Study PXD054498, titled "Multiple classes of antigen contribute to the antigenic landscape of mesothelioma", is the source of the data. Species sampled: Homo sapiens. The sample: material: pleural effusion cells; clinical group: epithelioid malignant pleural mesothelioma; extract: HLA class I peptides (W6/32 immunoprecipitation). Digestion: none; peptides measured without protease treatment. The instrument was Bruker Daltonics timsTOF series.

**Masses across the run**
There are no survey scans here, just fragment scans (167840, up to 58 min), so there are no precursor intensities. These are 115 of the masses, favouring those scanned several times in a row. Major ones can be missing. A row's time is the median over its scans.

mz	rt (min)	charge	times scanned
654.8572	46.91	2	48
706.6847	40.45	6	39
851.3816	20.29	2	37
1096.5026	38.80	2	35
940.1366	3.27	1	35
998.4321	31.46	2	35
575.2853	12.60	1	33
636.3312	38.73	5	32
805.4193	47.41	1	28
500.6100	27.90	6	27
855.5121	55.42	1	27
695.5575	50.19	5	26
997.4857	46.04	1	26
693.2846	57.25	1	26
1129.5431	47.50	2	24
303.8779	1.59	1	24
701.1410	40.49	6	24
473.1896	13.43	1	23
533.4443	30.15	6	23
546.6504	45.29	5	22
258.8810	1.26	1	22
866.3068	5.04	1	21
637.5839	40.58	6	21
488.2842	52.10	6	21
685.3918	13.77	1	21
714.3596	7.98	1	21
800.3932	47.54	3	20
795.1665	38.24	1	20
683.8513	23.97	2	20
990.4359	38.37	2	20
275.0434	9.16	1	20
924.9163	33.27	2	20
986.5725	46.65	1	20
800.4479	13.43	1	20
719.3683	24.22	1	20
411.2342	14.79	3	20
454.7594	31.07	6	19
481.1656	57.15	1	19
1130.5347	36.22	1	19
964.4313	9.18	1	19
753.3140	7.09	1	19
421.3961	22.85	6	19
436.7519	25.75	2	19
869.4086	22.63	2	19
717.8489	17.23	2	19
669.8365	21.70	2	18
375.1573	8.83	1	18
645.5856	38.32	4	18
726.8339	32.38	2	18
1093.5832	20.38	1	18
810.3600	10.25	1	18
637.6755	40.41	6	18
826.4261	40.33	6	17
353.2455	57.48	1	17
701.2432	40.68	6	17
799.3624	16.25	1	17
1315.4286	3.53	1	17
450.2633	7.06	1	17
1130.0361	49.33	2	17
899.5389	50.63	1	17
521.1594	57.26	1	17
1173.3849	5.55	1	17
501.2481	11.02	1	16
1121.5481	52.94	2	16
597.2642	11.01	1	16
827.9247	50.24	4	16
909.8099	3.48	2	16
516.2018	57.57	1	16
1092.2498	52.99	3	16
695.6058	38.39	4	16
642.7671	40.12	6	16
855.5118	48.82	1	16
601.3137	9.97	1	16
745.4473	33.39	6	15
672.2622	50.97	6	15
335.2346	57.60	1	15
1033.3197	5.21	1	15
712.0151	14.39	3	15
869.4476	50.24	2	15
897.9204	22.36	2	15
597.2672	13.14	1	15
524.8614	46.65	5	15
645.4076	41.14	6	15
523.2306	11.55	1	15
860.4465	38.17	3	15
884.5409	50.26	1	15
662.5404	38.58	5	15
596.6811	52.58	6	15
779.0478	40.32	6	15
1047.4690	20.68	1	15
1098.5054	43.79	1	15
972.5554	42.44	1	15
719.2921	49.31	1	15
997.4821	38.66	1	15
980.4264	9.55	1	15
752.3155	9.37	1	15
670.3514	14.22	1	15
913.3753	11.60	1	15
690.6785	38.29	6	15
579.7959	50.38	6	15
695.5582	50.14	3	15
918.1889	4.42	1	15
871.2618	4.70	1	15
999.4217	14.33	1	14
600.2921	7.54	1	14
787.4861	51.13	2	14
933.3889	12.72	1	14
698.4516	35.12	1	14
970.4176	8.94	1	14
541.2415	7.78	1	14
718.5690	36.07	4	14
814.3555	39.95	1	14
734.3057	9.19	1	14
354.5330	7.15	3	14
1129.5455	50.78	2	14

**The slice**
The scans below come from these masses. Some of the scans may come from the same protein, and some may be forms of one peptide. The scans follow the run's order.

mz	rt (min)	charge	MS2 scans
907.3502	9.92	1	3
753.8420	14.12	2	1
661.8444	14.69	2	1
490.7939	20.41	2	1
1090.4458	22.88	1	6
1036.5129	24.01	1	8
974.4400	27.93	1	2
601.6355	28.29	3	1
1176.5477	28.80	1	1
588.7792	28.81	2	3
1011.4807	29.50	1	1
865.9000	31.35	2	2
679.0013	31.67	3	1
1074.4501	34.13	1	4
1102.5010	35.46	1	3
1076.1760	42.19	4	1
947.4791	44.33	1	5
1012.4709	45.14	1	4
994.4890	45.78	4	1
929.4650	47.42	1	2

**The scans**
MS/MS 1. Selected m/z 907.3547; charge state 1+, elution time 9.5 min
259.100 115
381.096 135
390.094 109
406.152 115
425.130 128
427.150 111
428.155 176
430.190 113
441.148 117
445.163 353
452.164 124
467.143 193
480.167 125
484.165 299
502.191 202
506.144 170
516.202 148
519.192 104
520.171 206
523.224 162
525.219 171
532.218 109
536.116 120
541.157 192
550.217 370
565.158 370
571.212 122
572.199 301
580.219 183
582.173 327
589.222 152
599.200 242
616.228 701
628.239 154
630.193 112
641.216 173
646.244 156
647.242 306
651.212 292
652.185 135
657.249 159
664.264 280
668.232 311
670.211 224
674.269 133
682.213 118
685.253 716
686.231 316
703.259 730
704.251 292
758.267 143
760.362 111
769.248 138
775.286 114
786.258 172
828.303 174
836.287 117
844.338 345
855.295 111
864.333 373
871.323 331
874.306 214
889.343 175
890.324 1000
Possible peptides:
* NENSGNSW, 0.99
Peak identities:
550.217	y5
664.264	y6
445.163	b4
502.191	b5
616.228	b6
703.259	b7
532.218	y5-H2O
647.242	y6-NH3
775.286	y7-H2O
427.150	b4-H2O
599.200	b6-NH3
685.253	b7-H2O
686.231	b7-NH3
889.343	p-H2O
890.324	p-NH3
259.100	int(NSG)
704.251	b7 M+1

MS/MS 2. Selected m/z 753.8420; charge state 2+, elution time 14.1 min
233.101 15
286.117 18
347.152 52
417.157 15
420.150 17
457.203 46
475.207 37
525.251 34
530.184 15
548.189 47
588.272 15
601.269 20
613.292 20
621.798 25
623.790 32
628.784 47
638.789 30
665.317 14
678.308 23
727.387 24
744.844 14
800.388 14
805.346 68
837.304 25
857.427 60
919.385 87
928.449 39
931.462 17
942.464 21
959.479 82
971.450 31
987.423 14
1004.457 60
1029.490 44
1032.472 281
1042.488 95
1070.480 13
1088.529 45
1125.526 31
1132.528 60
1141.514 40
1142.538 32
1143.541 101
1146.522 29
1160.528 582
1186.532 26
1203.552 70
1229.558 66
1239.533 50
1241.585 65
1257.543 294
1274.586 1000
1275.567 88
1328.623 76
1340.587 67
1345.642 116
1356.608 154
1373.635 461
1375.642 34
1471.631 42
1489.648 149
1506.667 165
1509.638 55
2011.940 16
Possible peptides:
* MTADETRNLQNVD, 0.99
Peak identities:
347.152	y3
475.207	y4
959.479	y8
1088.529	y9
1203.552	y10
1375.642	y12
233.101	b2
548.189	b5
805.346	b7
919.385	b8
1032.472	b9
1160.528	b10
1274.586	b11
1373.635	b12
457.203	y4-H2O
942.464	y8-NH3
1186.532	y10-NH3
286.117	b3-H2O
530.184	b5-H2O
1142.538	b10-H2O
1257.543	b11-NH3
628.784	b11-H2O++
1356.608	b12-NH3
678.308	b12-H2O++
1132.528	a10
1345.642	a12
744.844	p-H2O++
1506.667	p
417.157	int(TADE)

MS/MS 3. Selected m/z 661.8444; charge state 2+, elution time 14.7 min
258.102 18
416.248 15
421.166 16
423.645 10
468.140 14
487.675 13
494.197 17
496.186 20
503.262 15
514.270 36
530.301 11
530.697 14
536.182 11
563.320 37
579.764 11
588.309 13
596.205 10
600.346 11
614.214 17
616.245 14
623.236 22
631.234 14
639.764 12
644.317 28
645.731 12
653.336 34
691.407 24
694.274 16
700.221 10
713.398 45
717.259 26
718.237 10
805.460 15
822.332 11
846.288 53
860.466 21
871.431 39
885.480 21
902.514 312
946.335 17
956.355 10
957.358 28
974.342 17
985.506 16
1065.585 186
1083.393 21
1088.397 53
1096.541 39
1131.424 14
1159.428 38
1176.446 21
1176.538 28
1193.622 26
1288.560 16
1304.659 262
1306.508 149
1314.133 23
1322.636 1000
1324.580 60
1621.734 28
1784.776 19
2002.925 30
Possible peptides:
* EQYPNKFIQR, 0.99
Peak identities:
416.248	y3
563.320	y4
691.407	y5
805.460	y6
902.514	y7
1065.585	y8
1193.622	y9
258.102	b2
421.166	b3
885.480	y7-NH3
653.336	p-NH3++
600.346	int(PNKFI)

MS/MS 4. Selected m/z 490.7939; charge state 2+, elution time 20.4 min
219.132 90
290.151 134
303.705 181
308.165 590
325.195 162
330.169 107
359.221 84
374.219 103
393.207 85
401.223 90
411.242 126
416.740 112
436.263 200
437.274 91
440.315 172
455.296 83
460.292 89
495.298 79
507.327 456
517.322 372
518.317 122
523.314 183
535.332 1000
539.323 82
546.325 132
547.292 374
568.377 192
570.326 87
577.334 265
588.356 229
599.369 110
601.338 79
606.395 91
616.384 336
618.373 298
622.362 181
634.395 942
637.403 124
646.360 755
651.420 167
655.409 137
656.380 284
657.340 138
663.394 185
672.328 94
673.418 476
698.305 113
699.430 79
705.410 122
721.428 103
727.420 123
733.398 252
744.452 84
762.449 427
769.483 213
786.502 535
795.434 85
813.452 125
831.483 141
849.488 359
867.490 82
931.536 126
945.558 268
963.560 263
Possible peptides:
* GHLKVVQSL, 0.99
Peak identities:
219.132	y2
673.418	y6
786.502	y7
308.165	b3
436.263	b4
535.332	b5
634.395	b6
762.449	b7
849.488	b8
655.409	y6-H2O
769.483	y7-NH3
517.322	b5-H2O
616.384	b6-H2O
744.452	b7-H2O
831.483	b8-H2O
606.395	a6
440.315	int(LKVV)
455.296	int(KVVQ)
437.274	b4 M+1
518.317	b5-H2O M+1

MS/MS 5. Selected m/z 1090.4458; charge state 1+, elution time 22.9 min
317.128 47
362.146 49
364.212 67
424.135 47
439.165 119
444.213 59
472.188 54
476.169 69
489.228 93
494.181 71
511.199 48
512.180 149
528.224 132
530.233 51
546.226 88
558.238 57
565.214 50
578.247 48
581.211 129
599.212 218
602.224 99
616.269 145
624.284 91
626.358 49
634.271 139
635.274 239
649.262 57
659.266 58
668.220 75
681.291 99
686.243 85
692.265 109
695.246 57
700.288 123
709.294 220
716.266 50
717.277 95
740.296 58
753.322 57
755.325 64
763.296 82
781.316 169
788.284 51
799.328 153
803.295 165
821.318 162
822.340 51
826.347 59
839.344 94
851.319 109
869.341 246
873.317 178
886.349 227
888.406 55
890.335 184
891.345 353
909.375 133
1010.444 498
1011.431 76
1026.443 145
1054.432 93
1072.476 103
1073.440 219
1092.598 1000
Possible peptides:
* TVSSNYM[+15.9949]SW, 0.99
Peak identities:
439.165	y3
602.224	y4
716.266	y5
803.295	y6
890.335	y7
489.228	b5
799.328	b7
886.349	b8
873.317	y7-NH3
472.188	b5-NH3
634.271	b6-H2O
635.274	b6-NH3
781.316	b7-H2O
869.341	b8-NH3
1026.443	p-CH4SO
1073.440	p-NH3
512.180	int(SNYM[+15.9949])
Looks chimeric with: NVMSNYEAY, 1+, precursor 1090.45. Ions: b5 546.226, y5 659.266, b6 709.294, b8 909.375

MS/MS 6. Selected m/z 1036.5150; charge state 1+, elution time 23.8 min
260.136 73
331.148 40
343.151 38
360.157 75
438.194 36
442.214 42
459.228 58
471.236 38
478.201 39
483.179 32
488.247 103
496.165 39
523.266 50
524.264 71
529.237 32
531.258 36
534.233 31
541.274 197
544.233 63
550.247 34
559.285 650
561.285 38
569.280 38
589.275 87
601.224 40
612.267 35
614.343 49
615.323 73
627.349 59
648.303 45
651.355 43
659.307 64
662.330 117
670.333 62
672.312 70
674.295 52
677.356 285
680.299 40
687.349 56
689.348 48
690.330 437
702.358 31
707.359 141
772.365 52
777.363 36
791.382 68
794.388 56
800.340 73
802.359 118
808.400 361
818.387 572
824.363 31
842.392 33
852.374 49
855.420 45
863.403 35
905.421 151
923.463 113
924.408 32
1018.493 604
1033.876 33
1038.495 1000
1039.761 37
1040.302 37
Possible peptides:
* EVMKAMQSL, 0.99
Peak identities:
677.356	y6
808.400	y7
360.157	b3
488.247	b4
559.285	b5
690.330	b6
818.387	b7
905.421	b8
531.258	y5-H2O
791.382	y7-NH3
471.236	b4-NH3
541.274	b5-H2O
672.312	b6-H2O
662.330	a6
1018.493	p-H2O

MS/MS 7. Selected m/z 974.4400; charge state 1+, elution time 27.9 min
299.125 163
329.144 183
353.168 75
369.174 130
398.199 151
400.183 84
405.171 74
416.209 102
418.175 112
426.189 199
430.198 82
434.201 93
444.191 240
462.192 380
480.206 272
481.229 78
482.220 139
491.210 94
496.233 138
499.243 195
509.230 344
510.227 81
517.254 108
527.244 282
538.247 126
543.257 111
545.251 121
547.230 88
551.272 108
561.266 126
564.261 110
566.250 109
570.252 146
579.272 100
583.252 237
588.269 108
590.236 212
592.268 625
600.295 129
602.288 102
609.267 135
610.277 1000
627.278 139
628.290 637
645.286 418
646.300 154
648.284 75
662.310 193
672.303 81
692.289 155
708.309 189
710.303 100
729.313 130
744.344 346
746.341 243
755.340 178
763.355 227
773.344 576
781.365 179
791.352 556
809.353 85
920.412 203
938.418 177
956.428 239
Possible peptides:
* ETVGGTTYF, 0.99
Peak identities:
329.144	y2
430.198	y3
588.269	y5
645.286	y6
744.344	y7
444.191	b5
545.251	b6
646.300	b7
809.353	b8
570.252	y5-H2O
627.278	y6-H2O
369.174	b4-H2O
426.189	b5-H2O
527.244	b6-H2O
628.290	b7-H2O
791.352	b8-H2O
416.209	a5
517.254	a6
781.365	a8
956.428	p-H2O

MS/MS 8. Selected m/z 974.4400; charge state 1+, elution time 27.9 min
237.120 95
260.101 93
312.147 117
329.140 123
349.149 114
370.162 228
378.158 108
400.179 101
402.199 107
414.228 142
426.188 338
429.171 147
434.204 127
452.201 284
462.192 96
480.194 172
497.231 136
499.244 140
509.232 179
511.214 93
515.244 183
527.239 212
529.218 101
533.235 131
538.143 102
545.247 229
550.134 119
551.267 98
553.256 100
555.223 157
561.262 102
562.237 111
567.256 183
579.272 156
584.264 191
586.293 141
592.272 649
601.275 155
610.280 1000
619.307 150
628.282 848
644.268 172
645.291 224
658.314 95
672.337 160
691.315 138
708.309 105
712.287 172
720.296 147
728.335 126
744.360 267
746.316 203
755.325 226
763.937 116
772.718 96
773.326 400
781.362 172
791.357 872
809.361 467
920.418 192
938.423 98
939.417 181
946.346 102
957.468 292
Same precursor as scan 7 and at about the same time. Recurring here: scan 7's b6, b8, y2, y6 and y7.
Possible peptides:
* ETVGGTTYF, 0.99
Peak identities:
329.140	y2
645.291	y6
744.360	y7
545.247	b6
809.361	b8
426.188	b5-H2O
527.239	b6-H2O
628.282	b7-H2O
791.357	b8-H2O
781.362	a8

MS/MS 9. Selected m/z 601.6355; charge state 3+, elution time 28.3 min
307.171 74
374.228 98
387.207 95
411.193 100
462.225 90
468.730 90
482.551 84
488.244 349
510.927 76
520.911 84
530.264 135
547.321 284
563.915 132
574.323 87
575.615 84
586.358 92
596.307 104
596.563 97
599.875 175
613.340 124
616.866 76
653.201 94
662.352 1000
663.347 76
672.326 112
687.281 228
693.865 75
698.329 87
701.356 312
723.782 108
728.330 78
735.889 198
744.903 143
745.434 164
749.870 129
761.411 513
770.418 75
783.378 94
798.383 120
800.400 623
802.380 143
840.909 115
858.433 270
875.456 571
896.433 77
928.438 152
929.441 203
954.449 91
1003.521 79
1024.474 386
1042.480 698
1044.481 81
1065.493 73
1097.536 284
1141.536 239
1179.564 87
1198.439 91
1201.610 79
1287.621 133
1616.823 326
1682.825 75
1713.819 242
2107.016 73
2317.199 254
Possible peptides:
* ADETRNLQNVDMKIGV, 0.99
Peak identities:
547.321	y5
662.352	y6
761.411	y7
875.456	y8
1003.521	y9
693.865	y12++
1616.823	y14
687.281	b6
800.400	b7
928.438	b8
1042.480	b9
1141.536	b10
858.433	y8-NH3
735.889	y13-NH3++
1713.819	y15-H2O
783.378	b7-NH3
1024.474	b9-H2O
749.870	b13-NH3++
488.244	int(DMKI)
663.347	y6 M+1

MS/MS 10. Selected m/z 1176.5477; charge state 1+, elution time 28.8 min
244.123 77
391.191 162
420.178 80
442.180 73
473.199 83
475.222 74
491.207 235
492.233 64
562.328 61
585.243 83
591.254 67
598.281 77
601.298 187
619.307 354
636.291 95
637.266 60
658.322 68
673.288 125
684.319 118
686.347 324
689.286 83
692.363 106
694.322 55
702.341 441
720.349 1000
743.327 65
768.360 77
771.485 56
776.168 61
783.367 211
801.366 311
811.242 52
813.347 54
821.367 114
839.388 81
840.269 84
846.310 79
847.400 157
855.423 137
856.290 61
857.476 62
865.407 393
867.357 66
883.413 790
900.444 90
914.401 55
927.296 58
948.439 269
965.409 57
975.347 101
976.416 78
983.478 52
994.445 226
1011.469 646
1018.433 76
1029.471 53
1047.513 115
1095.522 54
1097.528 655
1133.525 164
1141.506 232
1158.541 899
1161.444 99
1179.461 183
Possible peptides:
* EVFDKTYQF, 0.99
Peak identities:
686.347	y5
801.366	y6
948.439	y7
1047.513	y8
491.207	b4
619.307	b5
720.349	b6
883.413	b7
1011.469	b8
783.367	y6-H2O
473.199	b4-H2O
601.298	b5-H2O
702.341	b6-H2O
865.407	b7-H2O
994.445	b8-NH3
692.363	a6
855.423	a7
983.478	a8
1158.541	p-H2O
244.123	int(DK)
391.191	int(FDK)

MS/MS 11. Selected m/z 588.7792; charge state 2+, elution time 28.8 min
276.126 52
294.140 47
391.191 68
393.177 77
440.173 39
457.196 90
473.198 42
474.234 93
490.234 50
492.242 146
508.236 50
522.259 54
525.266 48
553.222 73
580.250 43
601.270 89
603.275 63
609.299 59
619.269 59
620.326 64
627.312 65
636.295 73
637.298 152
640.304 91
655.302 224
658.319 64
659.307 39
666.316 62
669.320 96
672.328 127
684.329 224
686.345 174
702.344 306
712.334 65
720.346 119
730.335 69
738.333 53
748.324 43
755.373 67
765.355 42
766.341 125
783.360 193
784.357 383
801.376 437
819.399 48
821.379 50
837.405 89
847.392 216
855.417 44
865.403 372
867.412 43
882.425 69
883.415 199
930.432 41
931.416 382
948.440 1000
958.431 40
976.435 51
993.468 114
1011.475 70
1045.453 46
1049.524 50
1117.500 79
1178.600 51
Same neutral mass as scan 10, in a different charge state and at about the same time. Recurring here: that scan's b6, b7, b8, y5, y6 and y7.
Possible peptides:
* EVFDKTYQF, 0.99
Peak identities:
294.140	y2
457.196	y3
686.345	y5
801.376	y6
948.440	y7
720.346	b6
883.415	b7
1011.475	b8
440.173	y3-NH3
669.320	y5-NH3
783.360	y6-H2O
784.357	y6-NH3
930.432	y7-H2O
931.416	y7-NH3
473.198	b4-H2O
702.344	b6-H2O
865.403	b7-H2O
993.468	b8-H2O
855.417	a7
580.250	p-NH3++
391.191	int(FDK)
393.177	int(TYQ)
492.242	int(FDKT)
508.236	int(DKTY)

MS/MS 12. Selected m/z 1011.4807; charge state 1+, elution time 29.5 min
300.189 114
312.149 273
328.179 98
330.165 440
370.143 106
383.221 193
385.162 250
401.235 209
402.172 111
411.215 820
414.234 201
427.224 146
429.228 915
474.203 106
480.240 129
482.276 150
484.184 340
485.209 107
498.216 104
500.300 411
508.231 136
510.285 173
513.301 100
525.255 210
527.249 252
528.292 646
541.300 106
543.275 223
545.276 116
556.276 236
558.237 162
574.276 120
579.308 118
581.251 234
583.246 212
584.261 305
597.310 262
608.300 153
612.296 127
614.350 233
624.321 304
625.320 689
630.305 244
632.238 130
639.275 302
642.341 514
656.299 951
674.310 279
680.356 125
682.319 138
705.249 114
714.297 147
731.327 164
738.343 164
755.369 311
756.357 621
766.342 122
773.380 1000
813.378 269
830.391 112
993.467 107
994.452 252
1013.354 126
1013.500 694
Possible peptides:
* VETVVNMGY, 0.99
Peak identities:
370.143	y3
484.184	y4
583.246	y5
682.319	y6
330.165	b3
429.228	b4
528.292	b5
642.341	b6
773.380	b7
830.391	b8
766.342	y7-NH3
411.215	b4-H2O
510.285	b5-H2O
624.321	b6-H2O
625.320	b6-NH3
755.369	b7-H2O
756.357	b7-NH3
813.378	b8-NH3
401.235	a4
500.300	a5
614.350	a6
993.467	p-H2O
994.452	p-NH3
300.189	int(TVV)
402.172	int(VNMG)
414.234	int(TVVN)

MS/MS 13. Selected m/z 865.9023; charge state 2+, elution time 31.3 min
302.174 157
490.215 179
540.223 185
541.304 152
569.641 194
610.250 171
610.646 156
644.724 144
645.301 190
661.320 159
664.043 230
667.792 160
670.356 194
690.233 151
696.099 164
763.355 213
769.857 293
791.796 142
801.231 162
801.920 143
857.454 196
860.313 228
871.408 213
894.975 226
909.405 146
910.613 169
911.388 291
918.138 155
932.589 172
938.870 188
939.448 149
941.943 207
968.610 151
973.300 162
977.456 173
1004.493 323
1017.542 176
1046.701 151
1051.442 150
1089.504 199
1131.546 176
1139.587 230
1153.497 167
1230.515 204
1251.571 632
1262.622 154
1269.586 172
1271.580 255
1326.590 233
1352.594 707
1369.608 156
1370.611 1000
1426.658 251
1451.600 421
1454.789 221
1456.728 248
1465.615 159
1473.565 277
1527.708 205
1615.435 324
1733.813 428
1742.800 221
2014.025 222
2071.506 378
Possible peptides: none found

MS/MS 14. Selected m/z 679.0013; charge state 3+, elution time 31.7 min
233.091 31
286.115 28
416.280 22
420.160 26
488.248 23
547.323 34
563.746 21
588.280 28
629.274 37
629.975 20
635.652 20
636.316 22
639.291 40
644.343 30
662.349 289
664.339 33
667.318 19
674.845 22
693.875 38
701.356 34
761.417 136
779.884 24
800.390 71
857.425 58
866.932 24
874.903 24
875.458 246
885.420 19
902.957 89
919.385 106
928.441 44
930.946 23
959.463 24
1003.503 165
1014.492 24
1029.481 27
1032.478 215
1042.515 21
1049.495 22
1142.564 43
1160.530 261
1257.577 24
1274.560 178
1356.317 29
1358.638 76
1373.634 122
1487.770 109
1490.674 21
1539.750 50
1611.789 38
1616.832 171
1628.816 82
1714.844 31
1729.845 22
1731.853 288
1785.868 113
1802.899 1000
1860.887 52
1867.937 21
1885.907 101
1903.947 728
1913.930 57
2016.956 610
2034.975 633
Compared with scan 9, this peptide measures about 232.10 Da heavier. The peaks in common include that scan's y5, y6, y7, y8, y9, y12++ and y14. Moved by the same mass: scan 9's b6 to 919.385 (b8 here), b7 to 1032.478 (b9 here), b8 to 1160.530 (b10 here), b9 to 1274.560 (b11 here), b10 to 1373.634 (b12 here).
Possible peptides:
* MTADETRNLQNVDMKIGV, 0.99
Peak identities:
416.280	y4
547.323	y5
662.349	y6
761.417	y7
875.458	y8
1003.503	y9
693.875	y12++
1487.770	y13
1616.832	y14
1731.853	y15
1802.899	y16
1903.947	y17
233.091	b2
919.385	b8
1032.478	b9
1160.530	b10
1274.560	b11
1373.634	b12
1860.887	b16
930.946	b16++
959.463	b17++
644.343	y6-H2O
1714.844	y15-NH3
1785.868	y16-NH3
1885.907	y17-H2O
286.115	b3-H2O
629.274	b11-NH3++
2034.975	p
488.248	int(DMKI)

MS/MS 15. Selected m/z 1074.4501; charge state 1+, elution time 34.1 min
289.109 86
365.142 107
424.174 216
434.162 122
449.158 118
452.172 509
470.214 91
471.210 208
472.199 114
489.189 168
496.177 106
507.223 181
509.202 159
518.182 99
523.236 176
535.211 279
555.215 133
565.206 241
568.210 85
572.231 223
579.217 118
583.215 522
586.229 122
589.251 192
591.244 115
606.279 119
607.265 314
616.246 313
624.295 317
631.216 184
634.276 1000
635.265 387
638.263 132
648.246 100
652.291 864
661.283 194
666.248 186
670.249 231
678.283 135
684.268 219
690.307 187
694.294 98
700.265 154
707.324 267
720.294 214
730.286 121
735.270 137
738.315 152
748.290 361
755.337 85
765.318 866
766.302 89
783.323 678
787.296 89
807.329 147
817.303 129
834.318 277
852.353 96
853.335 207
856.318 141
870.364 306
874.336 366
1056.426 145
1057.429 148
Against scan 5, the neutral mass is about 16.00 Da lighter. Moved by the same mass: that scan's b7 to 783.323, b8 to 870.364, y4 to 586.229, y5 to 700.265, y6 to 787.296.
Possible peptides:
* TVSSNYMSW, 0.99
Peak identities:
586.229	y4
700.265	y5
787.296	y6
874.336	y7
652.291	b6
783.323	b7
870.364	b8
568.210	y4-H2O
856.318	y7-H2O
471.210	b5-H2O
472.199	b5-NH3
634.276	b6-H2O
635.265	b6-NH3
765.318	b7-H2O
766.302	b7-NH3
852.353	b8-H2O
853.335	b8-NH3
624.295	a6
755.337	a7
1056.426	p-H2O
1057.429	p-NH3
289.109	int(SSN)
365.142	int(SNY)
452.172	int(SSNY)
496.177	int(SNYM)

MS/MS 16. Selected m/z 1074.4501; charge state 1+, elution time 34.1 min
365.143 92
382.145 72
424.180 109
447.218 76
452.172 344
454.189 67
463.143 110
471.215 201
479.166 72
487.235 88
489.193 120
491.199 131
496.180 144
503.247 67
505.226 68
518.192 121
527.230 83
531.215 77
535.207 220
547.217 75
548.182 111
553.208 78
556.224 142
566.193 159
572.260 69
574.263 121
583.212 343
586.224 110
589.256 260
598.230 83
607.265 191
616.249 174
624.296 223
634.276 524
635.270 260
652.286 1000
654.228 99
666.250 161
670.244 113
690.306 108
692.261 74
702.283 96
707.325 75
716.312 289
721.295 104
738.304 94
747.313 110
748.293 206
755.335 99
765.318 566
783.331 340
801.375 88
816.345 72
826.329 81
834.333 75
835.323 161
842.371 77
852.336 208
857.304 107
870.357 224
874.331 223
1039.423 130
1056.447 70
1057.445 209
Same precursor as scan 15 and at about the same time. Shared peaks include that scan's b6, b7, b8, y4 and y7.
Possible peptides:
* TVSSNYMSW, 0.99
Peak identities:
586.224	y4
874.331	y7
652.286	b6
783.331	b7
870.357	b8
857.304	y7-NH3
471.215	b5-H2O
634.276	b6-H2O
765.318	b7-H2O
624.296	a6
755.335	a7
842.371	a8
365.143	int(SNY)
382.145	int(YMS)
452.172	int(SSNY)
496.180	int(SNYM)
635.270	b6-H2O M+1

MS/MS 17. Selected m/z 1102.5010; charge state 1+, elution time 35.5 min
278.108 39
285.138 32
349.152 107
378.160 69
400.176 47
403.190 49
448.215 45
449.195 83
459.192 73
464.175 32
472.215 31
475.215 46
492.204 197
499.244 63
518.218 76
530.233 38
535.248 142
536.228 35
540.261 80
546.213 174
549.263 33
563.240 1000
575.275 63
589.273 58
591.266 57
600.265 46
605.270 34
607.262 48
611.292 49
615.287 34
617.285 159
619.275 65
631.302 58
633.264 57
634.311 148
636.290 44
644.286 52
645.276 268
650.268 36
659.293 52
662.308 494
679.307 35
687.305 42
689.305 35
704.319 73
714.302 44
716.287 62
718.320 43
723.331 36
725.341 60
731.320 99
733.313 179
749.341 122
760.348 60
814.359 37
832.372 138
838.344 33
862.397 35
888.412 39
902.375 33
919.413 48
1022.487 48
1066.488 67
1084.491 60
Possible peptides:
* DVYNAVSTSF, 0.99
Peak identities:
540.261	y5
611.292	y6
725.341	y7
888.412	y8
378.160	b3
492.204	b4
563.240	b5
662.308	b6
749.341	b7
546.213	b5-NH3
645.276	b6-NH3
731.320	b7-H2O
832.372	b8-H2O
919.413	b9-H2O
535.248	a5
634.311	a6
1084.491	p-H2O
278.108	int(YN)
349.152	int(YNA)
448.215	int(VYNA)

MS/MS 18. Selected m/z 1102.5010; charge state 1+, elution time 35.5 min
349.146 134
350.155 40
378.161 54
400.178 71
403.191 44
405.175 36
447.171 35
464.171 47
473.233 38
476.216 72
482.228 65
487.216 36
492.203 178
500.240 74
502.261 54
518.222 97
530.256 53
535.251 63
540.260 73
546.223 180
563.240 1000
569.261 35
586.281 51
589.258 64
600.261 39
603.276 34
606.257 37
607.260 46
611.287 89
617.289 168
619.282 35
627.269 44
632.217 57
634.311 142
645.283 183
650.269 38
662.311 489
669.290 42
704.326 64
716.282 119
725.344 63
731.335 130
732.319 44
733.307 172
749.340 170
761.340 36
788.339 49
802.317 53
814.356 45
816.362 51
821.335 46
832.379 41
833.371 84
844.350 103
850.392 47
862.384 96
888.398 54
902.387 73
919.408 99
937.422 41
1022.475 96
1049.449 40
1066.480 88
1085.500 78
Same precursor as scan 17 and at about the same time. Recurring here: that scan's b4, b5, b6, b7, y5, y6, y7 and y8.
Possible peptides:
* DVYNAVSTSF, 0.99
Peak identities:
540.260	y5
611.287	y6
725.344	y7
888.398	y8
378.161	b3
492.203	b4
563.240	b5
662.311	b6
749.340	b7
850.392	b8
937.422	b9
546.223	b5-NH3
645.283	b6-NH3
731.335	b7-H2O
732.319	b7-NH3
832.379	b8-H2O
833.371	b8-NH3
919.408	b9-H2O
535.251	a5
634.311	a6
349.146	int(YNA)
350.155	int(YNA) M+1

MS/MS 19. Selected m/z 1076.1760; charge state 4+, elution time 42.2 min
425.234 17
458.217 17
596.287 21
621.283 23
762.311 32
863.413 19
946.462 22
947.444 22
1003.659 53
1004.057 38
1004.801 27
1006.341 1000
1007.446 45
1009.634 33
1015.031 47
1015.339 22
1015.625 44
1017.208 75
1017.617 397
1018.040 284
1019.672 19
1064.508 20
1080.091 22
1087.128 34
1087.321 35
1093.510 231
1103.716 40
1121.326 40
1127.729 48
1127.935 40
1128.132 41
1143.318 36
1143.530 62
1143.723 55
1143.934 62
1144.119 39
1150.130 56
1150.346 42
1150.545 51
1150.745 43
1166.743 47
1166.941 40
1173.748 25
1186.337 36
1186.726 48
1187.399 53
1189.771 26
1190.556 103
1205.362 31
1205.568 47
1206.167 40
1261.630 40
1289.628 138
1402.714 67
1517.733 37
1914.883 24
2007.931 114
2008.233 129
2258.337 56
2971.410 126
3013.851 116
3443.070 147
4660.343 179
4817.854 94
Possible peptides: none found

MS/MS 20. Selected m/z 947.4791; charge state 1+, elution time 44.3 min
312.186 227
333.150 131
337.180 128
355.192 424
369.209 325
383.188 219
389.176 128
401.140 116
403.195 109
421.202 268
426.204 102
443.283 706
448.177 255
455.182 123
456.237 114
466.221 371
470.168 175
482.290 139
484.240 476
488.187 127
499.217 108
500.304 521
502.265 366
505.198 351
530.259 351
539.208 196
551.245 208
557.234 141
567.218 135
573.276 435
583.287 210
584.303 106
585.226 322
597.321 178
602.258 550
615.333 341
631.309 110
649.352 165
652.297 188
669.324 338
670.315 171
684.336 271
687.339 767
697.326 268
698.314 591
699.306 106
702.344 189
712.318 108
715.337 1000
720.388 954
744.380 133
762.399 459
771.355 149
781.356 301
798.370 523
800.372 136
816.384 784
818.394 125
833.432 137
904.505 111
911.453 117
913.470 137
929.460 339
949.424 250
Possible peptides:
* NAFDGPITI, 0.99
Peak identities:
443.283	y4
500.304	y5
615.333	y6
762.399	y7
833.432	y8
333.150	b3
448.177	b4
505.198	b5
602.258	b6
715.337	b7
816.384	b8
482.290	y5-H2O
597.321	y6-H2O
744.380	y7-H2O
585.226	b6-NH3
697.326	b7-H2O
698.314	b7-NH3
798.370	b8-H2O
687.339	a7
929.460	p-H2O
312.186	int(PIT)
369.209	int(GPIT)
383.188	int(DGPI)
699.306	b7-NH3 M+1

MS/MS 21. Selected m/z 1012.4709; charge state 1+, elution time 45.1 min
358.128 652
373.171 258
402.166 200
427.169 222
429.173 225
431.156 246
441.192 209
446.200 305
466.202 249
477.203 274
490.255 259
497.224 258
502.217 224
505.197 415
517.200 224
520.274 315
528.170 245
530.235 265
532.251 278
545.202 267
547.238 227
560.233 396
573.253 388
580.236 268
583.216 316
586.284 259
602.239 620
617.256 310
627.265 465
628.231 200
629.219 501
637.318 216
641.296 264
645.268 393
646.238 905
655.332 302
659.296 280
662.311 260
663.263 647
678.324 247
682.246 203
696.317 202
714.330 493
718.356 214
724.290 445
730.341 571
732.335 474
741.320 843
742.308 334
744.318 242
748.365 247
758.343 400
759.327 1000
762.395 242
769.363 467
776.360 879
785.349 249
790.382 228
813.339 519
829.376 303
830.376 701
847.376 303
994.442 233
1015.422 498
Possible peptides:
* NENFGTLAF, 0.99
Peak identities:
655.332	y6
769.363	y7
358.128	b3
505.197	b4
663.263	b6
776.360	b7
847.376	b8
490.255	y5-H2O
637.318	y6-H2O
545.202	b5-NH3
645.268	b6-H2O
646.238	b6-NH3
758.343	b7-H2O
759.327	b7-NH3
829.376	b8-H2O
477.203	a4
994.442	p-H2O

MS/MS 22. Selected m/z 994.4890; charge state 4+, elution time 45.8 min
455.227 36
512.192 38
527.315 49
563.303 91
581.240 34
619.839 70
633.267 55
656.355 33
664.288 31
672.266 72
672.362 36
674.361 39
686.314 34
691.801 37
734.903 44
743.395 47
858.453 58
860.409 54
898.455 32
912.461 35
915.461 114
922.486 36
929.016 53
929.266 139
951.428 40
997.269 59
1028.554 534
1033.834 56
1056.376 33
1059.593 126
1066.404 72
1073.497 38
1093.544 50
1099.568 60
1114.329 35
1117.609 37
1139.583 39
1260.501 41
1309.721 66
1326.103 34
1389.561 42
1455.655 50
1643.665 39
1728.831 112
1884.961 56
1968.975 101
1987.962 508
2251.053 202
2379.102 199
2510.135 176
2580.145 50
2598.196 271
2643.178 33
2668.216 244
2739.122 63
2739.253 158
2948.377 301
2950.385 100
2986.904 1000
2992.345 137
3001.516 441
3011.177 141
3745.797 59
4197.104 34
Possible peptides: unknown

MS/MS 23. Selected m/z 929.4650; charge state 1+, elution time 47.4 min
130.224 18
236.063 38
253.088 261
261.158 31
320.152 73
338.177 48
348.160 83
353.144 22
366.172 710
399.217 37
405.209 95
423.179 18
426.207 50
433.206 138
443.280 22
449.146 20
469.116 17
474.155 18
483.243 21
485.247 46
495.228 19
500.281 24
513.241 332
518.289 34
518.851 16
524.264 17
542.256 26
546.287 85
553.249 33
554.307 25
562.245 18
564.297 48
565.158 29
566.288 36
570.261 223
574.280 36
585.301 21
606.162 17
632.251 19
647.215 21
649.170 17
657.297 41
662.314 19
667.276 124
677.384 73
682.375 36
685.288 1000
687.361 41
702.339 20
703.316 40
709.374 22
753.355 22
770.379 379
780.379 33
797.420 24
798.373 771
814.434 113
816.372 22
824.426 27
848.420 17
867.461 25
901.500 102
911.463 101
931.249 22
Possible peptides:
* DHIFGDIL, 0.99
Peak identities:
564.297	y5
677.384	y6
814.434	y7
253.088	b2
366.172	b3
513.241	b4
570.261	b5
685.288	b6
798.373	b7
399.217	y4-H2O
546.287	y5-H2O
495.228	b4-H2O
667.276	b6-H2O
780.379	b7-H2O
338.177	a3
485.247	a4
657.297	a6
770.379	a7
911.463	p-H2O
261.158	int(IF)
433.206	int(IFGD)

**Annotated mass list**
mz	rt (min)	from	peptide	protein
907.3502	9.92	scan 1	NENSGNSW	SCAF11
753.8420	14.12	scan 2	MTADETRNLQNVD	CD44
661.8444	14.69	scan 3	EQYPNKFIQR	NT5C2
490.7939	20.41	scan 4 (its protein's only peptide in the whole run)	GHLKVVQSL	FEM1C (rests on one peptide)
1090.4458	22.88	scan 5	TVSSNYM[+15.9949]SW	IGHV3-66 (or a close relative)
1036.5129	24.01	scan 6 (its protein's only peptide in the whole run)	EVMKAMQSL	CHMP3 (rests on one peptide)
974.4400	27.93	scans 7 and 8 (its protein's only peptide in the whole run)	ETVGGTTYF	PAN3 (rests on one peptide)
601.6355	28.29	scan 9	ADETRNLQNVDMKIGV	CD44
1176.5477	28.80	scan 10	EVFDKTYQF	RRP36
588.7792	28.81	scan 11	EVFDKTYQF	RRP36
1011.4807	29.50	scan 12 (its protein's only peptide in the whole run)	VETVVNMGY	UBAP1 (rests on one peptide)
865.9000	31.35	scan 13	not assigned	-
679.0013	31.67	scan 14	MTADETRNLQNVDMKIGV	CD44
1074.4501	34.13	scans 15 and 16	TVSSNYMSW	IGHV3-66 (or a close relative)
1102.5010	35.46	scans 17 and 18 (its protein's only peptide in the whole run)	DVYNAVSTSF	ATAD5 (rests on one peptide)
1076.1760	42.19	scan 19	not assigned	-
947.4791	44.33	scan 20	NAFDGPITI	CD44
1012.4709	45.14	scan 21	NENFGTLAF	METAP2
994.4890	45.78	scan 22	not assigned	-
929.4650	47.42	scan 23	DHIFGDIL	NT5C2 (or a close relative)

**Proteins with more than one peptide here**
- Scans 2, 9, 14 and 20: 4 peptides of CD44 antigen (CD44, P16070). These scans cover residues 137-145 and 725-742 of its 742 residues.
- Scans 3 and 23: 2 peptides of Cytosolic purine 5'-nucleotidase (NT5C2, P49902). These scans cover residues 135-144 and 351-358 of its 561 residues. 1 of the peptides could also come from a close relative.